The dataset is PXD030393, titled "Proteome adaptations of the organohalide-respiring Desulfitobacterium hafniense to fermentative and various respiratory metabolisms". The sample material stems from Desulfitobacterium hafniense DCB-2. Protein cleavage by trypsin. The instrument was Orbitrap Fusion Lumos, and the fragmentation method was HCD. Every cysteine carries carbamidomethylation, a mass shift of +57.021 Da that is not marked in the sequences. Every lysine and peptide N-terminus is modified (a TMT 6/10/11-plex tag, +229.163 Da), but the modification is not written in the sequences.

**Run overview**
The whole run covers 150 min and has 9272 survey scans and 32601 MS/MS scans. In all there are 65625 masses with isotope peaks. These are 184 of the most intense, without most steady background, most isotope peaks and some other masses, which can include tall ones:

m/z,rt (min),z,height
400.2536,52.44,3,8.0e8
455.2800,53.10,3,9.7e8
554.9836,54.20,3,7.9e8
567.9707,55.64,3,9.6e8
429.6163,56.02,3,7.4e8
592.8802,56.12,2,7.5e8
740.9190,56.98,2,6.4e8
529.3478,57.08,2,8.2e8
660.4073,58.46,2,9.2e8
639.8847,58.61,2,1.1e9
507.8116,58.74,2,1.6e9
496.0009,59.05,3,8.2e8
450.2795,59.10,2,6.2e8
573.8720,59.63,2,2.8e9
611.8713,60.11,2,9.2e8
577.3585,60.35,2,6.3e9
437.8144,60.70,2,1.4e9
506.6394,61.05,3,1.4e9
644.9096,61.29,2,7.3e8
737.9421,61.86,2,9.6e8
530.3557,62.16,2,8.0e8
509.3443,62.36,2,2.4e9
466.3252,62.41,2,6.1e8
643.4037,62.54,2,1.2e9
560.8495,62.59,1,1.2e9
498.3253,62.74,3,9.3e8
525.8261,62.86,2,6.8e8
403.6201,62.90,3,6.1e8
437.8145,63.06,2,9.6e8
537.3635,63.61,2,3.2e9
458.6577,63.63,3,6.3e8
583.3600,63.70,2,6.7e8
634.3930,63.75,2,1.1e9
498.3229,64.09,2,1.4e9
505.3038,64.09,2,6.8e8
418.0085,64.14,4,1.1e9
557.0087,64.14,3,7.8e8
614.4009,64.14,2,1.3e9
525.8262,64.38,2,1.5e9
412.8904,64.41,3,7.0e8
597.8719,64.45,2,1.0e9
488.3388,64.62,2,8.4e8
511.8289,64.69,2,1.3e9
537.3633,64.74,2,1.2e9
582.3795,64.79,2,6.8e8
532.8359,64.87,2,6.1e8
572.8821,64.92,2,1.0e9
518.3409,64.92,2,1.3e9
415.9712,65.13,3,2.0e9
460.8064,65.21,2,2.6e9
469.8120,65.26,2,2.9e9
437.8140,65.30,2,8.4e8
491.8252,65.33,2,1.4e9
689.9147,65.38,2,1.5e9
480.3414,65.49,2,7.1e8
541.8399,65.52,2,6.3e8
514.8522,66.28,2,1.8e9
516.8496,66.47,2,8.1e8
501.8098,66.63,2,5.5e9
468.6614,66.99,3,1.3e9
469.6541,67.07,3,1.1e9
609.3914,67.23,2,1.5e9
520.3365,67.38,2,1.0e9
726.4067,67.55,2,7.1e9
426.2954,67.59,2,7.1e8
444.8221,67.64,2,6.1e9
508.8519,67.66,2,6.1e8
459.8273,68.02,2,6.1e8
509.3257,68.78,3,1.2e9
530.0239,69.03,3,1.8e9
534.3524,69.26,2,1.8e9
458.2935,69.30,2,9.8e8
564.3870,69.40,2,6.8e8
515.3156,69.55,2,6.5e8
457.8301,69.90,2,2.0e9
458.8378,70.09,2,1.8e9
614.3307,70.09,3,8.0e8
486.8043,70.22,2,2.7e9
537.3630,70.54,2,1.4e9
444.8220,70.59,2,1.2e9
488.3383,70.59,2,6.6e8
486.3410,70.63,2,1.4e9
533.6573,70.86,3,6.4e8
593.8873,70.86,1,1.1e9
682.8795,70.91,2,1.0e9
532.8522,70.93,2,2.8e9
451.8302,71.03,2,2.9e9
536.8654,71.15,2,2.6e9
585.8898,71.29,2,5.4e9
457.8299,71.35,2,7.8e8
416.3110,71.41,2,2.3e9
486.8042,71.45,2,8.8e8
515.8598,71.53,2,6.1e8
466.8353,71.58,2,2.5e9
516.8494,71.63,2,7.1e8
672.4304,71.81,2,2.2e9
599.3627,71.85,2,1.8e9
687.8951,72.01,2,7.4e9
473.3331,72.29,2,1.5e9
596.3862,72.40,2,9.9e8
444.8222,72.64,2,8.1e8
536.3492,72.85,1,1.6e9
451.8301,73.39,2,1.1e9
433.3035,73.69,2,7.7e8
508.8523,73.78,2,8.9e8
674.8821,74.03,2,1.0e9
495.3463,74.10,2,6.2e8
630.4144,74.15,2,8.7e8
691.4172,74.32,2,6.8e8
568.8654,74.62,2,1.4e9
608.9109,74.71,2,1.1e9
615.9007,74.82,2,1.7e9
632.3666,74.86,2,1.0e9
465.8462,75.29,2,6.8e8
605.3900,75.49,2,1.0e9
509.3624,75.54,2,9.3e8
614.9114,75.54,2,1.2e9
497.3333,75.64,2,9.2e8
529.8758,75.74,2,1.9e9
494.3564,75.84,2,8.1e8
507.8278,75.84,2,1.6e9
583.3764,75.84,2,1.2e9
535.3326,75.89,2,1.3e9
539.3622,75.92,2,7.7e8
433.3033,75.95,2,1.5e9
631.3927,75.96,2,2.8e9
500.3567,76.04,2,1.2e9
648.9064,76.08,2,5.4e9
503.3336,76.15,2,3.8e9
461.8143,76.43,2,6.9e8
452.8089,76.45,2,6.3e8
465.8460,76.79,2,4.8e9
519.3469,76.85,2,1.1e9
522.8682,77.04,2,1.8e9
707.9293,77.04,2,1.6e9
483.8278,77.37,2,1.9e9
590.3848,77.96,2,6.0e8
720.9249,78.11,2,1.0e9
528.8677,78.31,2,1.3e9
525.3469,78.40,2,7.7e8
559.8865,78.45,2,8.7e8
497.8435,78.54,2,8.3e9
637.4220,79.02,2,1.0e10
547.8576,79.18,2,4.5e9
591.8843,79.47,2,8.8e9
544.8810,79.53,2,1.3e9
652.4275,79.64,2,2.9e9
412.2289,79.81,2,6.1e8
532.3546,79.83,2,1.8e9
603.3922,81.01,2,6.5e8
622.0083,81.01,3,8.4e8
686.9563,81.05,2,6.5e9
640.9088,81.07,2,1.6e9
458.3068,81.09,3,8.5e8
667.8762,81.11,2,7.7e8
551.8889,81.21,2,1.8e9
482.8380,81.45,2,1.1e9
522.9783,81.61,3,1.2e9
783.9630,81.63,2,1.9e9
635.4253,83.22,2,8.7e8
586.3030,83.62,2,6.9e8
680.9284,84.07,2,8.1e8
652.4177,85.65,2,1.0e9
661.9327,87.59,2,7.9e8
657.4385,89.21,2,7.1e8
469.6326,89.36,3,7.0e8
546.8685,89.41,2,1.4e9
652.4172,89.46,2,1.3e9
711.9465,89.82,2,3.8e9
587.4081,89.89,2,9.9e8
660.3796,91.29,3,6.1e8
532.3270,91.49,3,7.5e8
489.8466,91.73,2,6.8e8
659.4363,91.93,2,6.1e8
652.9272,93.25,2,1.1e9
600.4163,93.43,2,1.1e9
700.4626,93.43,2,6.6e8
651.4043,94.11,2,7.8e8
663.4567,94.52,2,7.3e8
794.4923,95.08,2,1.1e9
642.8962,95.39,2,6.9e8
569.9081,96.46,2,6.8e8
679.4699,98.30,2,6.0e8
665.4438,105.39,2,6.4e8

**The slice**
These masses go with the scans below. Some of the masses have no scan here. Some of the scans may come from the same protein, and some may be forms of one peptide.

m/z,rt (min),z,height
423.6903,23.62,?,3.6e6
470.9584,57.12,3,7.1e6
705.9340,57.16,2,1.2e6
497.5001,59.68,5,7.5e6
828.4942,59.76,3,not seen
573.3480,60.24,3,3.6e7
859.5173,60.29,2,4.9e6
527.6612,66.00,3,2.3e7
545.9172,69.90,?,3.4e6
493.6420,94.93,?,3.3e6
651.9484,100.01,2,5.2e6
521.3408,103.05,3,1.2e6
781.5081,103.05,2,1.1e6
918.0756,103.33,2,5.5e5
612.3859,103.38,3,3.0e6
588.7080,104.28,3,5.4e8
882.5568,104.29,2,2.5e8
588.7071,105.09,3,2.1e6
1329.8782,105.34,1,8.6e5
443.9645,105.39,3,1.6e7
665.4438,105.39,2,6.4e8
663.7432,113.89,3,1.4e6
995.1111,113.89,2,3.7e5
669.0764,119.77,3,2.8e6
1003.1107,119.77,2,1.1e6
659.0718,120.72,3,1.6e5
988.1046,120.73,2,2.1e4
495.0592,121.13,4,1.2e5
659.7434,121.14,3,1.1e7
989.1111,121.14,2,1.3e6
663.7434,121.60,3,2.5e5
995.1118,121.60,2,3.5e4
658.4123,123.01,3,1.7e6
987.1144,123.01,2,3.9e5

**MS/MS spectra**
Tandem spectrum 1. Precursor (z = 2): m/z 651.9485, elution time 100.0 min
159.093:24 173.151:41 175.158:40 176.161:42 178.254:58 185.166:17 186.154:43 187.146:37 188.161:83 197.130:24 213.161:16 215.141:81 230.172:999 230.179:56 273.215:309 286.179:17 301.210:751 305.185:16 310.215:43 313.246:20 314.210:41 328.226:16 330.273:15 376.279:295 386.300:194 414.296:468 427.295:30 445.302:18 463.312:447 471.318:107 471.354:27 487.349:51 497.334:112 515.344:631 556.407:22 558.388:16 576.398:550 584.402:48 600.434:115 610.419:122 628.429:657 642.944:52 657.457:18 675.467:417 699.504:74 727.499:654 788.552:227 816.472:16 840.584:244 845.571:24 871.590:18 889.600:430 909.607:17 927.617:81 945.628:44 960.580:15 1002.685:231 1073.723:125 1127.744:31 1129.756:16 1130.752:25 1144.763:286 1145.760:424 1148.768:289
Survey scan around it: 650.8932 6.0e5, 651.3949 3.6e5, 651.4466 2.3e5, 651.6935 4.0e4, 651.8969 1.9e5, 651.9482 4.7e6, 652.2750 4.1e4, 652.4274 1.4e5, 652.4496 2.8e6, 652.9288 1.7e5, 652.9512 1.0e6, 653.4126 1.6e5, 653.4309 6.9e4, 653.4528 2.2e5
Fragment ions: 185.166 int. LV-CO, 187.146 int. IT-CO, 197.130 int. IT-H2O, 213.161 int. LV, 215.141 int. IT, 230.172 tag ion, 273.215 a1, 301.210 b1, 310.215 int. ITL-H2O, 314.210 int. TLV, 328.226 int. ITL, 376.279 y1, 386.300 a2, 414.296 b2, 427.295 int. ITLV, 445.302 y6++, 463.312 y2, 487.349 a3, 497.334 b3-H2O, 515.344 b3, 558.388 y3-H2O, 576.398 y3, 600.434 a4, 610.419 b4-H2O, 628.429 b4, 642.944 p-H2O++, 657.457 y4-H2O, 675.467 y4, 699.504 a5, 727.499 b5, 788.552 y5, 840.584 b6, 871.590 y6-H2O, 889.600 y6, 909.607 b7-H2O, 927.617 b7, 1002.685 y7
Sequences that fit:
- AITLVLSK (99%)
Source protein: Elongation factor Tu (tuf, B8G1W4)

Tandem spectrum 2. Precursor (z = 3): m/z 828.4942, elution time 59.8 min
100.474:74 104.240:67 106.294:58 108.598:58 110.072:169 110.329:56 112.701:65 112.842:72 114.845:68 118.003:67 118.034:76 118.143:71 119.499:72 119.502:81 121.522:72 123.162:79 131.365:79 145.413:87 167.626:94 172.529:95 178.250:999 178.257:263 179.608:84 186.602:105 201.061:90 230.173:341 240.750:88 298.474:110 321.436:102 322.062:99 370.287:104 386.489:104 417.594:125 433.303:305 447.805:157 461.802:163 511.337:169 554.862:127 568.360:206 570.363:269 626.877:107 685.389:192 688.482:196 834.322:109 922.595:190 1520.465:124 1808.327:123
Fragment ions: 110.072 imm H, 230.173 tag ion, 433.303 y2, 461.802 b4++, 511.337 b5++, 568.360 b6++, 570.363 y3, 685.389 y4, 688.482 b2, 922.595 b4
Sequences that fit:
- TKPHVNVGTIGHVDHGK (90%)
Source protein: Elongation factor Tu (tuf, B8G1W4)

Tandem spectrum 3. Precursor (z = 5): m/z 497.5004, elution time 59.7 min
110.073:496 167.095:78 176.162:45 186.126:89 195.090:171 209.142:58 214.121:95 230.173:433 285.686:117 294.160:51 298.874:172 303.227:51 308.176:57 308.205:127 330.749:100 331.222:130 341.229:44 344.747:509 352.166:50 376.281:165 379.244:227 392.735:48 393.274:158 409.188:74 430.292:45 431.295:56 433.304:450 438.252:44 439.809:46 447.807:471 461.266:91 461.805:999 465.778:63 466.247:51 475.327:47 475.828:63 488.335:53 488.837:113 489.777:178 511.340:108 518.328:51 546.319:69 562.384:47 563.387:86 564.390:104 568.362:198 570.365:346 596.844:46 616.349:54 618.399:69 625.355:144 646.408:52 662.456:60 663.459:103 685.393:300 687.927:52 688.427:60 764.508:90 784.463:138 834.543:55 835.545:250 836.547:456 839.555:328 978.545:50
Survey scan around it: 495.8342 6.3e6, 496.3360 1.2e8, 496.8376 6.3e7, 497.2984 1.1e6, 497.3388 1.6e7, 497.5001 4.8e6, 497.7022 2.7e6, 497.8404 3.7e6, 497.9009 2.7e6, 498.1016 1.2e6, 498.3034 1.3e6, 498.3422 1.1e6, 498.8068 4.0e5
The same neutral mass as scan 2, in a different charge state and at about the same time. The peaks in common include that scan's b4++, b5++, b6++, y2, y3 and y4.
Fragment ions: 110.073 imm H, 167.095 int. GH-CO, 186.126 int. VN-CO, 195.090 int. GH, 214.121 int. VN, 230.173 tag ion, 285.686 y3++, 294.160 int. GHV, 303.227 a1, 308.176 int. IGH, 308.205 b4+++, 331.222 b1, 341.229 b5+++, 344.747 b2++, 352.166 int. HVD, 376.281 y1, 379.244 b6+++, 392.735 y5++, 393.274 b3++, 409.188 int. GHVD, 433.304 y2, 461.266 y6++, 461.805 b4++, 489.777 y7++, 511.340 b5++, 546.319 y8++, 568.362 b6++, 570.365 y3, 596.844 y9++, 616.349 y10-H2O++, 625.355 y10++, 646.408 b8++, 685.393 y4, 687.927 b9-H2O++, 688.427 b9-H2O++ isotope, 784.463 y5, 978.545 y7
Sequences that fit:
- TKPHVNVGTIGHVDHGK (99%)
Source protein: Elongation factor Tu (tuf, B8G1W4)

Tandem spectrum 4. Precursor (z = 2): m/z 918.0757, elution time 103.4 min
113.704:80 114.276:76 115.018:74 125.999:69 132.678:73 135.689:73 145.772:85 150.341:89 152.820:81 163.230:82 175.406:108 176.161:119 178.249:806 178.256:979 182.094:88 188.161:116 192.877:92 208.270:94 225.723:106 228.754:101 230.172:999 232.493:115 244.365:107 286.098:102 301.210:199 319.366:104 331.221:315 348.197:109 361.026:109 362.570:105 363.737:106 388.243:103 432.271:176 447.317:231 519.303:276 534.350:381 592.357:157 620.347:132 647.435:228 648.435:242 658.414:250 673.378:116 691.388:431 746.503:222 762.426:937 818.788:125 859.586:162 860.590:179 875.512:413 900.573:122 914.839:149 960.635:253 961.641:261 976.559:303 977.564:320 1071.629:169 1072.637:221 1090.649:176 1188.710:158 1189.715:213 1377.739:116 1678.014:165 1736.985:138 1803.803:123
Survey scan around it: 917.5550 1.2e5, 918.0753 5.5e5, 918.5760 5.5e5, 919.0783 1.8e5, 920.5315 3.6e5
Fragment ions: 230.172 tag ion, 331.221 b1, 432.271 b2, 447.317 y2, 519.303 b3, 534.350 y3, 592.357 a4, 620.347 b4, 647.435 y4, 673.378 b5-H2O, 691.388 b5, 746.503 y5, 762.426 b6, 859.586 y6, 860.590 y6 isotope, 875.512 b7, 960.635 y7, 961.641 y7 isotope, 976.559 b8, 977.564 b8 isotope, 1071.629 b9-H2O, 1072.637 b9-H2O isotope, 1188.710 b10, 1189.715 b10 isotope
Sequences that fit:
- TTSTAAITLVLSKA (99%)
Source protein: Elongation factor Tu (tuf, B8G1W4)

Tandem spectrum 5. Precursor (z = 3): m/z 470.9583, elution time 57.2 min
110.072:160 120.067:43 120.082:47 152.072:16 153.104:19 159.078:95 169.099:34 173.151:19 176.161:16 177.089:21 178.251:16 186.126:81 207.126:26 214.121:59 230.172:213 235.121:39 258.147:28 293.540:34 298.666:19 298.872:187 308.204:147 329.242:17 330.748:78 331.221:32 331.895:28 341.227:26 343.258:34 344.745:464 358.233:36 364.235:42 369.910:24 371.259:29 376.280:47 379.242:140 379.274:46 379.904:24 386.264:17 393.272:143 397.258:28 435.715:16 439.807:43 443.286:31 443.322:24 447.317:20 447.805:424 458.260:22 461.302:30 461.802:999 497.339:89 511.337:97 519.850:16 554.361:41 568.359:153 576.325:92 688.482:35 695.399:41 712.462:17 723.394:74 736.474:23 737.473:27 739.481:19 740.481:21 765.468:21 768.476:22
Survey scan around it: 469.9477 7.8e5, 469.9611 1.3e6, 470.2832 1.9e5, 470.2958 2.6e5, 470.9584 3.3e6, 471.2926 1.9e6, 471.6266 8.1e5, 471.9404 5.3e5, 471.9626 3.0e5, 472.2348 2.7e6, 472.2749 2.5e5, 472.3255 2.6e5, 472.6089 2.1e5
Against scan 2, the neutral mass is about 1072.61 Da lighter. Shared peaks include that scan's b2, b4++, b5++ and b6++.
Fragment ions: 110.072 imm H, 120.067 y1, 159.078 y2-H2O, 177.089 y2, 186.126 int. VN-CO, 207.126 int. PH-CO, 214.121 int. VN, 230.172 tag ion, 235.121 int. PH, 258.147 y3-H2O, 331.221 b1, 344.745 b2++, 393.272 b3++, 461.802 b4++, 511.337 b5++, 568.359 b6++, 688.482 b2
Sequences that fit:
- TKPHVNVGT (99%)
Source protein: Elongation factor Tu (tuf, B8G1W4)

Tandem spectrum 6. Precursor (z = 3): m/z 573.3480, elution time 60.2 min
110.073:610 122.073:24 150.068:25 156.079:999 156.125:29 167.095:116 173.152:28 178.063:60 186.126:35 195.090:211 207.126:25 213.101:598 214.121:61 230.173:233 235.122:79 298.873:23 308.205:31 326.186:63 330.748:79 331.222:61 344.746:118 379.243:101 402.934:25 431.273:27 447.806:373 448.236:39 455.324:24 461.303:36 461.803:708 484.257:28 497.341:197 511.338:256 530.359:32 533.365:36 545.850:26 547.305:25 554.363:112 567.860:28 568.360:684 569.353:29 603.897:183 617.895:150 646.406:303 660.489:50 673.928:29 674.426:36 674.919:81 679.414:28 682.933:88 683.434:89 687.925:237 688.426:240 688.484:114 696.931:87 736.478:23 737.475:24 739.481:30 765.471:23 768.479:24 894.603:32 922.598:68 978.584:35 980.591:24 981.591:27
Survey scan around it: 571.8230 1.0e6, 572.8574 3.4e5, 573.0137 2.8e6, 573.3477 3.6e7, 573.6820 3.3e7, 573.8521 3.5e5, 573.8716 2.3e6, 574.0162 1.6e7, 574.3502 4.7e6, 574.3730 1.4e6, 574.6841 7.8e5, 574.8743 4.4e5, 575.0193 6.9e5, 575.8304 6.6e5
Against scan 5, the neutral mass is about 307.17 Da heavier. Shared peaks include scan 5's b1, b2, b2++, b4++, b5++ and b6++. Moved by the same mass: scan 5's y2 to 484.257 (y5 here).
Fragment ions: 110.073 imm H, 156.079 y1, 195.090 y2-H2O, 207.126 int. PH-CO, 213.101 y2, 214.121 y4++, 230.173 tag ion, 235.122 int. PH, 326.186 y3, 331.222 b1, 344.746 b2++, 448.236 int. PHVN, 455.324 int. KP, 461.803 b4++, 484.257 y5, 511.338 b5++, 547.305 int. PHVNV, 568.360 b6++, 617.895 b7++, 646.406 b8++, 660.489 a2, 687.925 b9-H2O++, 688.426 b9-H2O++ isotope, 688.484 b2, 696.931 b9++, 894.603 a4, 922.598 b4
Sequences that fit:
- TKPHVNVGTIGH (99%)
Source protein: Elongation factor Tu (tuf, B8G1W4)

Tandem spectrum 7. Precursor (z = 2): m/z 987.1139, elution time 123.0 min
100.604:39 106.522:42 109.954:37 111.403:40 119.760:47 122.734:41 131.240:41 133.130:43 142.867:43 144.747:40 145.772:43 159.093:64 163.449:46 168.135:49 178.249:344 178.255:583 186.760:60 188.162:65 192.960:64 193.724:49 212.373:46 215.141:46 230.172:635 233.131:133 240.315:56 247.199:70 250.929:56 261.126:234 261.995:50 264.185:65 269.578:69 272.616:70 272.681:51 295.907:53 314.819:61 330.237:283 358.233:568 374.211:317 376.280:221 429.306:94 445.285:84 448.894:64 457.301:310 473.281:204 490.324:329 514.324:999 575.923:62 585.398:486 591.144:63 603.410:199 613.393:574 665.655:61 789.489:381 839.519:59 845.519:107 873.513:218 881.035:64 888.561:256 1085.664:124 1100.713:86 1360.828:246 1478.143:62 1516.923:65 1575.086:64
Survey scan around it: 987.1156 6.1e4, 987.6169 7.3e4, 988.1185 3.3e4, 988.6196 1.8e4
Fragment ions: 159.093 imm W, 230.172 tag ion, 233.131 int. PY-CO, 261.126 int. PY, 330.237 a1, 358.233 b1, 374.211 int. PYI, 376.280 y1, 429.306 a2, 457.301 b2, 473.281 int. VPYI, 490.324 y2, 514.324 b3, 585.398 y3-H2O, 603.410 y3, 613.393 b4, 789.489 y4, 845.519 a6, 873.513 b6, 888.561 y5, 1085.664 b8, 1100.713 y7, 1360.828 y9, 1516.923 y11
Sequences that fit:
- QVGVPYIVVWLNK (99%)
Source protein: Elongation factor Tu (tuf, B8G1W4)

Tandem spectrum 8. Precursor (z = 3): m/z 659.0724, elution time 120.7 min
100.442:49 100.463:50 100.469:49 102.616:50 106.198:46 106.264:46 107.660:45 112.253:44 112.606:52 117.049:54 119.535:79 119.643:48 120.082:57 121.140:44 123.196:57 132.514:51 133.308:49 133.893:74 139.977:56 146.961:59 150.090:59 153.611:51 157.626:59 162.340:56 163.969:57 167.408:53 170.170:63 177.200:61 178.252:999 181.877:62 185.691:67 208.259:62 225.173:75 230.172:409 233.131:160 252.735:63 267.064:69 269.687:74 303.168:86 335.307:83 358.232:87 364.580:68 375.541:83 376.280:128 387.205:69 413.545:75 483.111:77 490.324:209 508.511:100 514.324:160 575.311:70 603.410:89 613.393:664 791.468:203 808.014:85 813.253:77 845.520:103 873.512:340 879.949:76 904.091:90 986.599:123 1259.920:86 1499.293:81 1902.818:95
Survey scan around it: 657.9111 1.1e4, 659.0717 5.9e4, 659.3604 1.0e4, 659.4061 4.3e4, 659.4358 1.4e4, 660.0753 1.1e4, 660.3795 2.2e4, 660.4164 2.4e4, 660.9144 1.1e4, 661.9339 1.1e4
Fragment ions: 230.172 tag ion, 358.232 b1, 376.280 y1, 490.324 y2, 514.324 b3, 603.410 y3, 613.393 b4, 845.520 a6, 873.512 b6, 986.599 b7
Sequences that fit:
- QVGVPYIVVWLNK via the M+2 peak (90%)
Source protein: Elongation factor Tu (tuf, B8G1W4)

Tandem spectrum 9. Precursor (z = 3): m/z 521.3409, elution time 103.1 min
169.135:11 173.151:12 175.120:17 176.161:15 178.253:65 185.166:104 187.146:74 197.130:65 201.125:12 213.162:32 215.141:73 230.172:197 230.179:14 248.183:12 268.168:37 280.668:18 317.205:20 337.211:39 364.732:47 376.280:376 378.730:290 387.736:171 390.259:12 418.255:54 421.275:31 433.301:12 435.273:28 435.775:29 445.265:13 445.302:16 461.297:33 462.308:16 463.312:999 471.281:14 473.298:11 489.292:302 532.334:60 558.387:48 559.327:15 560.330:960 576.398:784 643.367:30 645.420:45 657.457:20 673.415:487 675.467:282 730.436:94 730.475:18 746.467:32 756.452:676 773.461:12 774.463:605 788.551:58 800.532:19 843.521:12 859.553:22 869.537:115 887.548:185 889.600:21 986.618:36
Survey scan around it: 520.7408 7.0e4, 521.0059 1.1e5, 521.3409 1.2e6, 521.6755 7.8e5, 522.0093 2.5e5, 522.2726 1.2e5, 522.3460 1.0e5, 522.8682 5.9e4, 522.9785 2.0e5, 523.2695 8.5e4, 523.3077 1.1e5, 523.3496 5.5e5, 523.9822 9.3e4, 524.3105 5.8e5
Against scan 1, this peptide measures about 259.12 Da heavier. The peaks in common include scan 1's y1, y2, y3, y4, y5, y6 and y6++. Shifted by that mass: that scan's b1 to 560.330 (b4 here), b2 to 673.415 (b5 here), b3 to 774.463 (b6 here), b4 to 887.548 (b7 here), b5 to 986.618 (b8 here).
Fragment ions: 185.166 int. LV-CO, 187.146 int. IT-CO, 197.130 int. IT-H2O, 201.125 int. LS, 213.162 int. LV, 215.141 int. IT, 230.172 tag ion, 317.205 b1, 376.280 y1, 390.259 a2, 418.255 b2, 445.302 y6++, 461.297 a3, 463.312 y2, 471.281 b3-H2O, 489.292 b3, 532.334 a4, 558.387 y3-H2O, 560.330 b4, 576.398 y3, 645.420 a5, 657.457 y4-H2O, 673.415 b5, 675.467 y4, 746.467 a6, 756.452 b6-H2O, 774.463 b6, 788.551 y5, 859.553 a7, 869.537 b7-H2O, 887.548 b7, 889.600 y6, 986.618 b8
Sequences that fit:
- STAAITLVLSK (99%)
Source protein: Elongation factor Tu (tuf, B8G1W4)

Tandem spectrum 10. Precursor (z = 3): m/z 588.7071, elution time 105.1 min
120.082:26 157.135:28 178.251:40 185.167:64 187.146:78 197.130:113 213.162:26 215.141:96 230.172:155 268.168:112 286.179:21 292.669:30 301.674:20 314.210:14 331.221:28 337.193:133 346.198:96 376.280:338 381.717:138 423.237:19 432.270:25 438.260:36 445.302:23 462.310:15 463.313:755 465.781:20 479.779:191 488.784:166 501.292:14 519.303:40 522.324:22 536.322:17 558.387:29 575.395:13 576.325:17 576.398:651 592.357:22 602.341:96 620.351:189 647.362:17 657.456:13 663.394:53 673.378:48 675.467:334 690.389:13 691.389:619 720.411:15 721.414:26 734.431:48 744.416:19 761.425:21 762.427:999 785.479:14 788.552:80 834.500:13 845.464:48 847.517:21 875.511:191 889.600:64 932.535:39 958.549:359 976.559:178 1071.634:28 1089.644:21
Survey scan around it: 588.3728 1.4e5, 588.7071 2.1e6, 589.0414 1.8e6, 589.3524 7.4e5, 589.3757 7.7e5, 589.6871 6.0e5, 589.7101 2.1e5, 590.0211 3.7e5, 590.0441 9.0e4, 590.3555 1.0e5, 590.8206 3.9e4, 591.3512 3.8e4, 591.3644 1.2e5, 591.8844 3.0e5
Relative to scan 4, the neutral mass is about 71.04 Da lighter. Recurring here: that scan's b1, b2, b3, b4, b5, b6, b7 and b8. Shifted by that mass: that scan's y2 to 376.280 (y1 here), y3 to 463.313 (y2 here), y4 to 576.398 (y3 here), y5 to 675.467 (y4 here), y6 to 788.552 (y5 here).
Fragment ions: 185.167 int. LV-CO, 187.146 int. IT-CO, 197.130 int. IT-H2O, 213.162 int. LV, 215.141 int. IT, 230.172 tag ion, 268.168 int. AIT-H2O, 286.179 int. AIT, 314.210 int. TLV, 331.221 b1, 376.280 y1, 432.270 b2, 445.302 y6++, 463.313 y2, 501.292 b3-H2O, 519.303 b3, 558.387 y3-H2O, 576.398 y3, 592.357 a4, 602.341 b4-H2O, 620.351 b4, 657.456 y4-H2O, 663.394 a5, 673.378 b5-H2O, 675.467 y4, 691.389 b5, 734.431 a6, 744.416 b6-H2O, 762.427 b6, 788.552 y5, 847.517 a7, 875.511 b7, 889.600 y6, 958.549 b8-H2O, 976.559 b8, 1071.634 b9-H2O, 1089.644 b9
Sequences that fit:
- TTSTAAITLVLSK (99%)
Source protein: Elongation factor Tu (tuf, B8G1W4)

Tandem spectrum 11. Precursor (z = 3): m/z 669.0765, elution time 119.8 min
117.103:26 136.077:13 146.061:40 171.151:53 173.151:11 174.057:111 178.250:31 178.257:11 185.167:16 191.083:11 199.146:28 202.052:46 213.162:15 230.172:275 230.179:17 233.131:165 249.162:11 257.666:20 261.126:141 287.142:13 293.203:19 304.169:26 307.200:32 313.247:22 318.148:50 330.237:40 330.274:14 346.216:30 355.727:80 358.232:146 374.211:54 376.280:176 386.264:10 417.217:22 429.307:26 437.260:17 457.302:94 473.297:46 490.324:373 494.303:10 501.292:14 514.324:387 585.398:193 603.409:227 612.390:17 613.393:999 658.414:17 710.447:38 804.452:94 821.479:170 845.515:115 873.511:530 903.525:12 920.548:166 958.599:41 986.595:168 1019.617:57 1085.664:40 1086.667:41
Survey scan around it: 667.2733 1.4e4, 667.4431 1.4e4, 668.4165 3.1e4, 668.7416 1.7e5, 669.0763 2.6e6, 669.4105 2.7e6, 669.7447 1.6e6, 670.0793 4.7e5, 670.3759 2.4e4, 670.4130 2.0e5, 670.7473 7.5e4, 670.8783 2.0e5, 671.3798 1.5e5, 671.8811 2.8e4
Compared with scan 7, the neutral mass is about 31.99 Da heavier. Shared peaks include scan 7's b2, b3, b4, b6, b8, y1, y2 and y3. Shifted by that mass: scan 7's y4 to 821.479, y5 to 920.548.
Fragment ions: 136.077 imm Y, 171.151 int. VV-CO, 185.167 int. IV-CO, 199.146 int. VV, 213.162 int. IV, 230.172 tag ion, 233.131 int. PY-CO, 261.126 int. PY, 318.148 int. VW[+31.9898], 330.237 a1, 358.232 b1, 374.211 int. PYI, 376.280 y1, 417.217 int. VVW[+31.9898], 429.307 a2, 457.302 b2, 473.297 y2-NH3, 490.324 y2, 514.324 b3, 585.398 y3-H2O, 603.409 y3, 613.393 b4, 710.447 b5, 804.452 y4-NH3, 821.479 y4, 845.515 a6, 873.511 b6, 903.525 y5-NH3, 920.548 y5, 958.599 a7, 986.595 b7, 1019.617 y6, 1085.664 b8, 1086.667 b8 isotope
Sequences that fit:
- QVGVPYIVVW[+31.9898]LNK (90%)
Source protein: Elongation factor Tu (tuf, B8G1W4)

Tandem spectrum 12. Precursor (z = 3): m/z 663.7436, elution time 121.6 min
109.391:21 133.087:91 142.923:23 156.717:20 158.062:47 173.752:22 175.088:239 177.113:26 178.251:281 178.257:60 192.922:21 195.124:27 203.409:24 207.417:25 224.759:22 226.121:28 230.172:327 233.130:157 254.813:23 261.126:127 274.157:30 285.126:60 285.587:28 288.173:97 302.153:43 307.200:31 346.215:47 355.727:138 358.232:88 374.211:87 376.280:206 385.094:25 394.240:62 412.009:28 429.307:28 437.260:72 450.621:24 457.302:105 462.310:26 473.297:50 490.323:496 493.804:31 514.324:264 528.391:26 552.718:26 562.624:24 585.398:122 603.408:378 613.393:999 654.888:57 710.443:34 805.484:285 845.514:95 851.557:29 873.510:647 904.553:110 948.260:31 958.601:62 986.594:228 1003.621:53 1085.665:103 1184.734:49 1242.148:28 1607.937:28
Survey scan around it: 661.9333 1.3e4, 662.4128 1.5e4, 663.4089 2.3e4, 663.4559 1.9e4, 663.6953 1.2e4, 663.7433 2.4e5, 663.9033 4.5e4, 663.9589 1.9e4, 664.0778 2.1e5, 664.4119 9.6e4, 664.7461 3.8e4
Relative to scan 7, this peptide measures about 16.00 Da heavier. The peaks in common include that scan's b2, b3, b4, b6, b8, y1, y2 and y3. Moved by the same mass: scan 7's y4 to 805.484, y5 to 904.553.
Fragment ions: 230.172 tag ion, 233.130 int. PY-CO, 261.126 int. PY, 274.157 int. VW[+15.9949]-CO, 302.153 int. VW[+15.9949], 358.232 b1, 374.211 int. PYI, 376.280 y1, 429.307 a2, 457.302 b2, 473.297 y2-NH3, 490.323 y2, 493.804 y6-NH3++, 514.324 b3, 585.398 y3-H2O, 603.408 y3, 613.393 b4, 710.443 b5, 805.484 y4, 845.514 a6, 873.510 b6, 904.553 y5, 958.601 a7, 986.594 b7, 1003.621 y6, 1085.665 b8, 1184.734 b9
Sequences that fit:
- QVGVPYIVVW[+15.9949]LNK (90%)
Source protein: Elongation factor Tu (tuf, B8G1W4)

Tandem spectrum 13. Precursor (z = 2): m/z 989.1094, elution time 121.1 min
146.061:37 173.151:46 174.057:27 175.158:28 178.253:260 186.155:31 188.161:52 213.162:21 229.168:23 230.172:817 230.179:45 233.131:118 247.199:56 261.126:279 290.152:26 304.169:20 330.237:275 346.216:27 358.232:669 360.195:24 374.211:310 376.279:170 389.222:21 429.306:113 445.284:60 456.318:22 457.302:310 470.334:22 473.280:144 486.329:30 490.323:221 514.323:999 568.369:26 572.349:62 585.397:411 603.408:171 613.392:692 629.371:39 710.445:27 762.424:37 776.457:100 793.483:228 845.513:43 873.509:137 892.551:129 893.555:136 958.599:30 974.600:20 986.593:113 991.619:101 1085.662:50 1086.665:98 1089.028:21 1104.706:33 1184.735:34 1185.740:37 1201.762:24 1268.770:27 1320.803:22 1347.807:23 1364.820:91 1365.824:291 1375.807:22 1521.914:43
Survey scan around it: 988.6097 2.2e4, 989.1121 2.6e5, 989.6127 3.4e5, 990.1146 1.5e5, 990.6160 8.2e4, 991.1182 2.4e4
Relative to scan 7, the neutral mass is about 3.99 Da heavier. Shared peaks include that scan's b2, b3, b4, b6, b8, y1, y2 and y3. Moved by the same mass: scan 7's y4 to 793.483, y5 to 892.551, y7 to 1104.706, y9 to 1364.820.
Fragment ions: 213.162 int. IV, 230.172 tag ion, 233.131 int. PY-CO, 261.126 int. PY, 290.152 int. VW[+3.9949], 304.169 int. W[+3.9949]L, 330.237 a1, 358.232 b1, 360.195 int. VPY, 374.211 int. PYI, 376.279 y1, 389.222 int. VVW[+3.9949], 429.306 a2, 457.302 b2, 473.280 int. VPYI, 486.329 a3, 490.323 y2, 514.323 b3, 572.349 int. PYIVV, 585.397 y3-H2O, 603.408 y3, 613.392 b4, 710.445 b5, 762.424 int. PYIVVW[+3.9949], 776.457 y4-NH3, 793.483 y4, 845.513 a6, 873.509 b6, 892.551 y5, 893.555 y5 isotope, 958.599 a7, 974.600 y6-NH3, 986.593 b7, 991.619 y6, 1085.662 b8, 1104.706 y7, 1184.735 b9, 1185.740 b9 isotope, 1347.807 y9-NH3, 1364.820 y9
Sequences that fit:
- QVGVPYIVVW[+3.9949]LNK (90%)
Source protein: Elongation factor Tu (tuf, B8G1W4)

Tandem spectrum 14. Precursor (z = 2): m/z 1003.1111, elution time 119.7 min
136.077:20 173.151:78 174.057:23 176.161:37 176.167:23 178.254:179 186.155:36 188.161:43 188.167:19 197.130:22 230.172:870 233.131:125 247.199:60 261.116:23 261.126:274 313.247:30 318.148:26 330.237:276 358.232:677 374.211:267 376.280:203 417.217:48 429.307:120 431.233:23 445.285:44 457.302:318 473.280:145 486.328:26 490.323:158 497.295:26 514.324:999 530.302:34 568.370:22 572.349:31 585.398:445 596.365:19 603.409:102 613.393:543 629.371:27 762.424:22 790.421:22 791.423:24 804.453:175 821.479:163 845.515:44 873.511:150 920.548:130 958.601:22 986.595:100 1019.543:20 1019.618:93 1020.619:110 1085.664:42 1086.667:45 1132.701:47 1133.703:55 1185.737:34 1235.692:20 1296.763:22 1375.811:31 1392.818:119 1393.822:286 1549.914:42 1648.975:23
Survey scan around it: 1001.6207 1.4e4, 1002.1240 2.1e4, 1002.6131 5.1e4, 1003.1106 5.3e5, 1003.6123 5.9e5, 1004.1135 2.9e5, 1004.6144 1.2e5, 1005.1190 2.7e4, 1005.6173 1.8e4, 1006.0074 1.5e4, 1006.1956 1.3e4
Same neutral mass as scan 11, in a different charge state and at about the same time. Recurring here: that scan's b7, b8, y1, y2, y3, y4, y5 and y6.
Fragment ions: 136.077 imm Y, 197.130 int. VP, 230.172 tag ion, 233.131 int. PY-CO, 261.126 int. PY, 318.148 int. VW[+31.9898], 330.237 a1, 358.232 b1, 374.211 int. PYI, 376.280 y1, 417.217 int. VVW[+31.9898], 429.307 a2, 431.233 int. VW[+31.9898]L, 457.302 b2, 473.280 int. VPYI, 486.328 a3, 490.323 y2, 497.295 b3-NH3, 514.324 b3, 530.302 int. IVVW[+31.9898], 572.349 int. PYIVV, 585.398 y3-H2O, 596.365 b4-NH3, 603.409 y3, 613.393 b4, 790.421 int. PYIVVW[+31.9898], 804.453 y4-NH3, 821.479 y4, 845.515 a6, 873.511 b6, 920.548 y5, 958.601 a7, 986.595 b7, 1019.618 y6, 1020.619 y6 isotope, 1085.664 b8, 1086.667 b8 isotope, 1132.701 y7, 1133.703 y7 isotope, 1392.818 y9
Sequences that fit:
- QVGVPYIVVW[+31.9898]LNK (90%)
Source protein: Elongation factor Tu (tuf, B8G1W4)

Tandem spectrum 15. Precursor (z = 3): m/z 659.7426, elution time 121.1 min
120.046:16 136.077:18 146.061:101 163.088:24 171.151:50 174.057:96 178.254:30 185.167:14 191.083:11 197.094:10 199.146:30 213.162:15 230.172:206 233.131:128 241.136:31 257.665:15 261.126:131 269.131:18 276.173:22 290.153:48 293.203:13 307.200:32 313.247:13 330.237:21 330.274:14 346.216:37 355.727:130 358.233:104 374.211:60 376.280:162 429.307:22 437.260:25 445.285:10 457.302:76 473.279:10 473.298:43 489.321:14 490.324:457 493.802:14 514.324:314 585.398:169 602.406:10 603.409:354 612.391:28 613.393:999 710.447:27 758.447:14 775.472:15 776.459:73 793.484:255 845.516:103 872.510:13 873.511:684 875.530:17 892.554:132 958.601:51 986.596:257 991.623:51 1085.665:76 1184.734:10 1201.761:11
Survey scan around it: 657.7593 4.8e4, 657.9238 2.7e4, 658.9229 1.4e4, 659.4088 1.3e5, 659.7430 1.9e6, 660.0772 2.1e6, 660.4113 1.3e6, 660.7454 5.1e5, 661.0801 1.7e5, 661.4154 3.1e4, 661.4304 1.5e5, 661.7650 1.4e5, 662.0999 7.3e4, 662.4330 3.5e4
The same neutral mass as scan 13, at another charge and at about the same time. Shared peaks include that scan's b8, b9, y1, y2, y3, y4, y5 and y6.
Fragment ions: 136.077 imm Y, 171.151 int. VV-CO, 185.167 int. IV-CO, 199.146 int. VV, 213.162 int. IV, 230.172 tag ion, 233.131 int. PY-CO, 261.126 int. PY, 290.153 int. VW[+3.9949], 330.237 a1, 358.233 b1, 374.211 int. PYI, 376.280 y1, 429.307 a2, 457.302 b2, 473.279 int. VPYI, 473.298 y2-NH3, 490.324 y2, 514.324 b3, 585.398 y3-H2O, 603.409 y3, 613.393 b4, 710.447 b5, 775.472 y4-H2O, 776.459 y4-NH3, 793.484 y4, 845.516 a6, 873.511 b6, 875.530 y5-NH3, 892.554 y5, 958.601 a7, 986.596 b7, 991.623 y6, 1085.665 b8, 1184.734 b9
Sequences that fit:
- QVGVPYIVVW[+3.9949]LNK (90%)
Source protein: Elongation factor Tu (tuf, B8G1W4)

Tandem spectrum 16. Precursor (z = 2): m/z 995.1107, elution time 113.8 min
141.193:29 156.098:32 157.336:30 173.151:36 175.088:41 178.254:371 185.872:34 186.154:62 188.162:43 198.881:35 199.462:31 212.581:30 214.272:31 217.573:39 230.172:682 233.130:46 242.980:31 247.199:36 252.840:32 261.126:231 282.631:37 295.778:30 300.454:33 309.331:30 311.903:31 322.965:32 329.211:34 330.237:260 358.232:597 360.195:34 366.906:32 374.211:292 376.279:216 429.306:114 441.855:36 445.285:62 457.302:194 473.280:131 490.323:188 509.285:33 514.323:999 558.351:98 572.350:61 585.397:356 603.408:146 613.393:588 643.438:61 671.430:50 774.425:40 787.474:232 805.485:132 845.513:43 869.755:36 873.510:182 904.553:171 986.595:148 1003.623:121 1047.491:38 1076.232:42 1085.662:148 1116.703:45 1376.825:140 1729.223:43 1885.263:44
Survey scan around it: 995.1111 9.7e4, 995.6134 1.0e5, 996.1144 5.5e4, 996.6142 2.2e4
The same neutral mass as scan 12, in a different charge state, but 8 min earlier. Shared peaks include that scan's b7, b8, y1, y2, y3, y4, y5 and y6.
Fragment ions: 230.172 tag ion, 233.130 int. PY-CO, 261.126 int. PY, 330.237 a1, 358.232 b1, 360.195 int. VPY, 374.211 int. PYI, 376.279 y1, 429.306 a2, 457.302 b2, 473.280 int. VPYI, 490.323 y2, 514.323 b3, 572.350 int. PYIVV, 585.397 y3-H2O, 603.408 y3, 613.393 b4, 774.425 int. PYIVVW[+15.9949], 787.474 y4-H2O, 805.485 y4, 845.513 a6, 873.510 b6, 904.553 y5, 986.595 b7, 1003.623 y6, 1085.662 b8, 1116.703 y7, 1376.825 y9
Sequences that fit:
- QVGVPYIVVW[+15.9949]LNK (90%)
Source protein: Elongation factor Tu (tuf, B8G1W4)

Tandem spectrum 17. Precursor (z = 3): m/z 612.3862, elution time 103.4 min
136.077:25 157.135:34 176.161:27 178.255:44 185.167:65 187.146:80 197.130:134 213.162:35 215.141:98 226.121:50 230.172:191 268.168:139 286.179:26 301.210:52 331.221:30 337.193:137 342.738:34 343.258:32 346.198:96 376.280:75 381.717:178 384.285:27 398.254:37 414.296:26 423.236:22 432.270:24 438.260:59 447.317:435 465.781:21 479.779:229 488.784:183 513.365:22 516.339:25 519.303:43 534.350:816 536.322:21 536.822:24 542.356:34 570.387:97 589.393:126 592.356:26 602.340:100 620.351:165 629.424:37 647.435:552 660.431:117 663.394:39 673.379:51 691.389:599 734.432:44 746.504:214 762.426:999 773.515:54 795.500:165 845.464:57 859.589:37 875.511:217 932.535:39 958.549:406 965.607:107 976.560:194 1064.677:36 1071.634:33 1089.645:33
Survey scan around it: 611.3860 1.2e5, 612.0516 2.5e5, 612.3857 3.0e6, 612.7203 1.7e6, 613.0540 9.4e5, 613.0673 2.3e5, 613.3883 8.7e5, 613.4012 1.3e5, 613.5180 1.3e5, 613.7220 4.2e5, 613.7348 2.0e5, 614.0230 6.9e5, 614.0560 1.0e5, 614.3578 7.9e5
The same neutral mass as scan 4, in a different charge state and at about the same time. Shared peaks include that scan's b6, b7, b8, y2, y3, y4, y5 and y6.
Fragment ions: 185.167 int. LV-CO, 187.146 int. IT-CO, 197.130 int. IT-H2O, 213.162 int. LV, 215.141 int. IT, 230.172 tag ion, 268.168 int. AIT-H2O, 286.179 int. AIT, 331.221 b1, 432.270 b2, 447.317 y2, 516.339 y3-H2O, 519.303 b3, 534.350 y3, 592.356 a4, 602.340 b4-H2O, 620.351 b4, 629.424 y4-H2O, 647.435 y4, 663.394 a5, 673.379 b5-H2O, 691.389 b5, 734.432 a6, 746.504 y5, 762.426 b6, 859.589 y6, 875.511 b7, 958.549 b8-H2O, 976.560 b8, 1071.634 b9-H2O, 1089.645 b9
Sequences that fit:
- TTSTAAITLVLSKA (99%)
Source protein: Elongation factor Tu (tuf, B8G1W4)

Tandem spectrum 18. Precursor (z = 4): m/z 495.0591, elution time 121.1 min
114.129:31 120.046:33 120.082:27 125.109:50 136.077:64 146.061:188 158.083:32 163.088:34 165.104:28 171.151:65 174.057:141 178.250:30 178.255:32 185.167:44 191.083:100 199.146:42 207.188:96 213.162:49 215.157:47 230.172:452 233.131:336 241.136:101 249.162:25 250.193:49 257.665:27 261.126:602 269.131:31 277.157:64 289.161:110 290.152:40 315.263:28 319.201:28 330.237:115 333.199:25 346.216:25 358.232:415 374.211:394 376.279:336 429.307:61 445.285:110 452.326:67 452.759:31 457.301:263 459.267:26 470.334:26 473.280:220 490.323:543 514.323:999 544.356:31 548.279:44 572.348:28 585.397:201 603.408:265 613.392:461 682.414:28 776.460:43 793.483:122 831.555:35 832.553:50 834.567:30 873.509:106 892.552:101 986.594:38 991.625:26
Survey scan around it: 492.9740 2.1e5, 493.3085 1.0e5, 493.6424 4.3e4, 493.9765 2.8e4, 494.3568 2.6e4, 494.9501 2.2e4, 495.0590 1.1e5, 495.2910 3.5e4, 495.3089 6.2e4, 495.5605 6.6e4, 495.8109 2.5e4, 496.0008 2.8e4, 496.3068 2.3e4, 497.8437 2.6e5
The same neutral mass as scan 15, in a different charge state and at about the same time. Shared peaks include scan 15's b6, b7, y1, y2, y3, y4, y5 and y6.
Fragment ions: 136.077 imm Y, 171.151 int. VV-CO, 185.167 int. IV-CO, 199.146 int. VV, 213.162 int. IV, 230.172 tag ion, 233.131 int. PY-CO, 249.162 int. YI-CO, 261.126 int. PY, 277.157 int. YI, 290.152 int. VW[+3.9949], 330.237 a1, 358.232 b1, 374.211 int. PYI, 376.279 y1, 429.307 a2, 457.301 b2, 473.280 int. VPYI, 490.323 y2, 514.323 b3, 572.348 int. PYIVV, 585.397 y3-H2O, 603.408 y3, 613.392 b4, 776.460 y4-NH3, 793.483 y4, 873.509 b6, 892.552 y5, 986.594 b7, 991.625 y6
Sequences that fit:
- QVGVPYIVVW[+3.9949]LNK (90%)
Source protein: Elongation factor Tu (tuf, B8G1W4)

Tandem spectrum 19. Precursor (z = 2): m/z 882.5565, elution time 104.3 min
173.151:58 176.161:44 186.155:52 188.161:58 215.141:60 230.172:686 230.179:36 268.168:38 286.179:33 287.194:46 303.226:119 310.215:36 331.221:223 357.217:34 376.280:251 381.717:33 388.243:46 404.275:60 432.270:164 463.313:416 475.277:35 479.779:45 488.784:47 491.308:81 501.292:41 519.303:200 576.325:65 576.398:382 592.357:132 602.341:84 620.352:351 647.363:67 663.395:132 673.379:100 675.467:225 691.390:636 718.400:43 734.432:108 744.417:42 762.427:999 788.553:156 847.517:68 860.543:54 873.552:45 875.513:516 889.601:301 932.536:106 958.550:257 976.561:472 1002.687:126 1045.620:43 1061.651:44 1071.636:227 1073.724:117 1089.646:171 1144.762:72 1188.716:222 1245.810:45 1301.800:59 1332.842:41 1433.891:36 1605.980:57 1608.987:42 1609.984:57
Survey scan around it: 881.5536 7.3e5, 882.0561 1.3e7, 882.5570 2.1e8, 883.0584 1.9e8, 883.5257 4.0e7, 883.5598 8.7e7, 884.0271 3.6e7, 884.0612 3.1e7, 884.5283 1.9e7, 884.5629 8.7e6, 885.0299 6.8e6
The same neutral mass as scan 10, at another charge. Shared peaks include scan 10's b8, b9, y1, y2, y3, y4, y5 and y6.
Fragment ions: 215.141 int. IT, 230.172 tag ion, 268.168 int. AIT-H2O, 286.179 int. AIT, 303.226 a1, 331.221 b1, 357.217 int. TAAI, 376.280 y1, 404.275 a2, 432.270 b2, 463.313 y2, 491.308 a3, 501.292 b3-H2O, 519.303 b3, 576.398 y3, 592.357 a4, 602.341 b4-H2O, 620.352 b4, 663.395 a5, 673.379 b5-H2O, 675.467 y4, 691.390 b5, 734.432 a6, 744.417 b6-H2O, 762.427 b6, 788.553 y5, 847.517 a7, 873.552 p-H2O++, 875.513 b7, 889.601 y6, 958.550 b8-H2O, 976.561 b8, 1002.687 y7, 1061.651 a9, 1071.636 b9-H2O, 1073.724 y8, 1089.646 b9, 1144.762 y9, 1188.716 b10, 1245.810 y10, 1301.800 b11, 1332.842 y11, 1433.891 y12
Sequences that fit:
- TTSTAAITLVLSK (99%)
Source protein: Elongation factor Tu (tuf, B8G1W4)

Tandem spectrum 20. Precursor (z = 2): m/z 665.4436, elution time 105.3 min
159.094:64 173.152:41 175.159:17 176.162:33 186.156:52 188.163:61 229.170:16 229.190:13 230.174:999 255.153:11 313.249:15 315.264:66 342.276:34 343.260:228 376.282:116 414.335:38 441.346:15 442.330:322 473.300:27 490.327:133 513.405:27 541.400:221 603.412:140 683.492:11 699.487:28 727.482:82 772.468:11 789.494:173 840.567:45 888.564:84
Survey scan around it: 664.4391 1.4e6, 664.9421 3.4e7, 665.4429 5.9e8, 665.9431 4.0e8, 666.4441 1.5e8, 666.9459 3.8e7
Relative to scan 7, the neutral mass is about 643.34 Da lighter. Shared peaks include scan 7's y1, y2, y3, y4 and y5. Moved by the same mass: scan 7's b8 to 442.330 (b2 here).
Fragment ions: 159.094 imm W, 230.174 tag ion, 315.264 a1, 343.260 b1, 376.282 y1, 414.335 a2, 442.330 b2, 473.300 y2-NH3, 490.327 y2, 513.405 a3, 541.400 b3, 603.412 y3, 699.487 a4, 727.482 b4, 772.468 y4-NH3, 789.494 y4, 840.567 b5, 888.564 y5
Sequences that fit:
- IVVWLNK (99%)
Source protein: Elongation factor Tu (tuf, B8G1W4)

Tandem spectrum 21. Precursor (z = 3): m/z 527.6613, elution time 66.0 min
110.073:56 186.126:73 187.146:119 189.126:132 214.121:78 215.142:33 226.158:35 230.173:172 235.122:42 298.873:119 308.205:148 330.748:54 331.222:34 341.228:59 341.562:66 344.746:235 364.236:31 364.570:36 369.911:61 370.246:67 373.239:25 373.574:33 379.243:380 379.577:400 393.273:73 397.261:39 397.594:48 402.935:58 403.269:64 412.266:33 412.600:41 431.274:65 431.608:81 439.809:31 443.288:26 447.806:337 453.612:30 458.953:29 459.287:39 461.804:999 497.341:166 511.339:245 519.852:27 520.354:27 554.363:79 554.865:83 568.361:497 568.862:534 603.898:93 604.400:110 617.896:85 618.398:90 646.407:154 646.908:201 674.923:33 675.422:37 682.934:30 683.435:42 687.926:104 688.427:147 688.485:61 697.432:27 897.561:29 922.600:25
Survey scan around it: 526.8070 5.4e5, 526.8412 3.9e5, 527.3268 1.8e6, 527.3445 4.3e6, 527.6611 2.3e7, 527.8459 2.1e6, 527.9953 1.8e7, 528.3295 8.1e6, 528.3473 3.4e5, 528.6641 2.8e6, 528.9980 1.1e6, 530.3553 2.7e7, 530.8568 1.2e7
Compared with scan 6, this peptide measures about 137.06 Da lighter. Shared peaks include that scan's b2, b2++, b4, b4++, b5++, b6++, b7++ and b8++. Shifted by that mass: that scan's y3 to 189.126 (y2 here).
Fragment ions: 110.073 imm H, 189.126 y2, 230.173 tag ion, 331.222 b1, 344.746 b2++, 393.273 b3++, 461.804 b4++, 511.339 b5++, 568.361 b6++, 568.862 b6++ isotope, 617.896 b7++, 618.398 b7++ isotope, 646.407 b8++, 646.908 b8++ isotope, 687.926 b9-H2O++, 688.427 b9-H2O++ isotope, 688.485 b2, 922.600 b4
Sequences that fit:
- TKPHVNVGTIG (99%)
Source protein: Elongation factor Tu (tuf, B8G1W4)

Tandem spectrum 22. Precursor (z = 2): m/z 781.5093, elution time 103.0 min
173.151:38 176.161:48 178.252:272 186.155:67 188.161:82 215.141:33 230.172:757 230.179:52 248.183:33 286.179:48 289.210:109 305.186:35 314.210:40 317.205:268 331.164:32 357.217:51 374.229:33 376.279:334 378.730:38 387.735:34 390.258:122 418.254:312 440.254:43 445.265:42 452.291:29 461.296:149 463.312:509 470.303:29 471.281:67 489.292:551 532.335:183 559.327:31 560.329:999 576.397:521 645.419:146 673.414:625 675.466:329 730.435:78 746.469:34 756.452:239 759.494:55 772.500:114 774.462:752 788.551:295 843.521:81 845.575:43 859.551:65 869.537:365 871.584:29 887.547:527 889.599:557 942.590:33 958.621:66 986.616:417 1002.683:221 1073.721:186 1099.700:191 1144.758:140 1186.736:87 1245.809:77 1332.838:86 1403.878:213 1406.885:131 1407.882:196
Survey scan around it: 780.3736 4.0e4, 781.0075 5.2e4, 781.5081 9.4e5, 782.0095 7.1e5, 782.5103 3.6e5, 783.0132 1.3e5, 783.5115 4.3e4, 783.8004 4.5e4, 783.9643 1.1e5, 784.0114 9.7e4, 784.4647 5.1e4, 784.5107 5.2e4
The same neutral mass as scan 9, in a different charge state and at about the same time. Shared peaks include scan 9's b7, b8, y1, y2, y3, y4, y5 and y6.
Fragment ions: 215.141 int. IT, 230.172 tag ion, 286.179 int. AIT, 289.210 a1, 314.210 int. TLV, 317.205 b1, 357.217 int. TAAI, 376.279 y1, 390.258 a2, 418.254 b2, 461.296 a3, 463.312 y2, 471.281 b3-H2O, 489.292 b3, 532.335 a4, 560.329 b4, 576.397 y3, 645.419 a5, 673.414 b5, 675.466 y4, 746.469 a6, 756.452 b6-H2O, 772.500 p-H2O++, 774.462 b6, 788.551 y5, 859.551 a7, 869.537 b7-H2O, 871.584 y6-H2O, 887.547 b7, 889.599 y6, 958.621 a8, 986.616 b8, 1002.683 y7, 1073.721 y8, 1099.700 b9, 1144.758 y9, 1186.736 b10, 1245.809 y10
Sequences that fit:
- STAAITLVLSK (99%)
Source protein: Elongation factor Tu (tuf, B8G1W4)

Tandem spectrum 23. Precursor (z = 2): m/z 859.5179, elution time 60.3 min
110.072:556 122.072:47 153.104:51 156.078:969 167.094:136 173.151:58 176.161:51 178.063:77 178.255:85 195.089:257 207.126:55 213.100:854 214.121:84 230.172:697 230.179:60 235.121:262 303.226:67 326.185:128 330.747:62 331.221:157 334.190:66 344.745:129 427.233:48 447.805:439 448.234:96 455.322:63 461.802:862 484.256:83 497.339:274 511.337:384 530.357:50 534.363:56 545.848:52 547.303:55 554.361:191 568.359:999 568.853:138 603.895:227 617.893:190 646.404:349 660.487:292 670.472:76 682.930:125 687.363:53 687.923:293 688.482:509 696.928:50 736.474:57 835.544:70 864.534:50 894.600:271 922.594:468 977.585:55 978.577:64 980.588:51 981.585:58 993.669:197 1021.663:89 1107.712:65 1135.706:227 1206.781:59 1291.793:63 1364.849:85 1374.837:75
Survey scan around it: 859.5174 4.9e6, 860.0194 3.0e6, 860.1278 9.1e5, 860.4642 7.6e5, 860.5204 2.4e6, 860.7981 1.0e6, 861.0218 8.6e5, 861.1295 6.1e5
Same neutral mass as scan 6, at another charge and at about the same time. Recurring here: scan 6's b6++, b7++, b8++, b9++, y1, y2, y3 and y5.
Fragment ions: 110.072 imm H, 156.078 y1, 195.089 y2-H2O, 207.126 int. PH-CO, 213.100 y2, 214.121 int. VN, 230.172 tag ion, 235.121 int. PH, 303.226 a1, 326.185 y3, 331.221 b1, 334.190 int. PHV, 427.233 y4, 448.234 int. PHVN, 455.322 int. KP, 484.256 y5, 547.303 int. PHVNV, 568.359 b6++, 617.893 b7++, 646.404 b8++, 660.487 a2, 670.472 b2-H2O, 687.923 b9-H2O++, 688.482 b2, 696.928 b9++, 894.600 a4, 922.594 b4, 993.669 a5, 1021.663 b5, 1107.712 a6, 1135.706 b6, 1291.793 b8, 1374.837 b9-H2O
Sequences that fit:
- TKPHVNVGTIGH (99%)
Source protein: Elongation factor Tu (tuf, B8G1W4)

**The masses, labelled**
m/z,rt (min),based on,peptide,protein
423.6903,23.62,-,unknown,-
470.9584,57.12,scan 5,TKPHVNVGT,tuf
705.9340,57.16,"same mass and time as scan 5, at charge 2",TKPHVNVGT,tuf
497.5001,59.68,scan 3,TKPHVNVGTIGHVDHGK,tuf
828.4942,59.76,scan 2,TKPHVNVGTIGHVDHGK,tuf
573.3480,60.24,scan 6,TKPHVNVGTIGH,tuf
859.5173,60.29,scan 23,TKPHVNVGTIGH,tuf
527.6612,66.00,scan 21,TKPHVNVGTIG,tuf
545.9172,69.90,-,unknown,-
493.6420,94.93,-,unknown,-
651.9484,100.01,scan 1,AITLVLSK,tuf
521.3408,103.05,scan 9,STAAITLVLSK,tuf
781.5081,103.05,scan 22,STAAITLVLSK,tuf
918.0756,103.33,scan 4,TTSTAAITLVLSKA,tuf
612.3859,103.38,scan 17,TTSTAAITLVLSKA,tuf
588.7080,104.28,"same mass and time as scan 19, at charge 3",TTSTAAITLVLSK,tuf
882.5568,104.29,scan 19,TTSTAAITLVLSK,tuf
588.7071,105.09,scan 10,TTSTAAITLVLSK,tuf
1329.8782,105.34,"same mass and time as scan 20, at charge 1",IVVWLNK,tuf
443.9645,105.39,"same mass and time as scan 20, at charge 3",IVVWLNK,tuf
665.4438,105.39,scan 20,IVVWLNK,tuf
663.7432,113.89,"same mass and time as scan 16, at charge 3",QVGVPYIVVW[+15.9949]LNK,tuf
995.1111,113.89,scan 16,QVGVPYIVVW[+15.9949]LNK,tuf
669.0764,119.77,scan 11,QVGVPYIVVW[+31.9898]LNK,tuf
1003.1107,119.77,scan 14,QVGVPYIVVW[+31.9898]LNK,tuf
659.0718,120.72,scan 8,QVGVPYIVVWLNK via the M+2 peak,tuf
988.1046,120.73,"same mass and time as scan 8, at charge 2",QVGVPYIVVWLNK via the M+2 peak,tuf
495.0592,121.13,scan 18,QVGVPYIVVW[+3.9949]LNK,tuf
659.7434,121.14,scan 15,QVGVPYIVVW[+3.9949]LNK,tuf
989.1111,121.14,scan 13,QVGVPYIVVW[+3.9949]LNK,tuf
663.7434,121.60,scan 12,QVGVPYIVVW[+15.9949]LNK,tuf
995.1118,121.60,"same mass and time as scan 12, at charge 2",QVGVPYIVVW[+15.9949]LNK,tuf
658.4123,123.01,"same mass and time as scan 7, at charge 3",QVGVPYIVVWLNK,tuf
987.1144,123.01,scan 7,QVGVPYIVVWLNK,tuf

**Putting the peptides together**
- Scans 1, 2, 3, 4, 5, 6, 7, 8, 9, 10, 11, 12, 13, 14, 15, 16, 17, 18, 19, 20, 21, 22 and 23: 10 peptides of Elongation factor Tu (tuf, B8G1W4). These scans cover residues 9-39 and 125-137 of its 400 residues.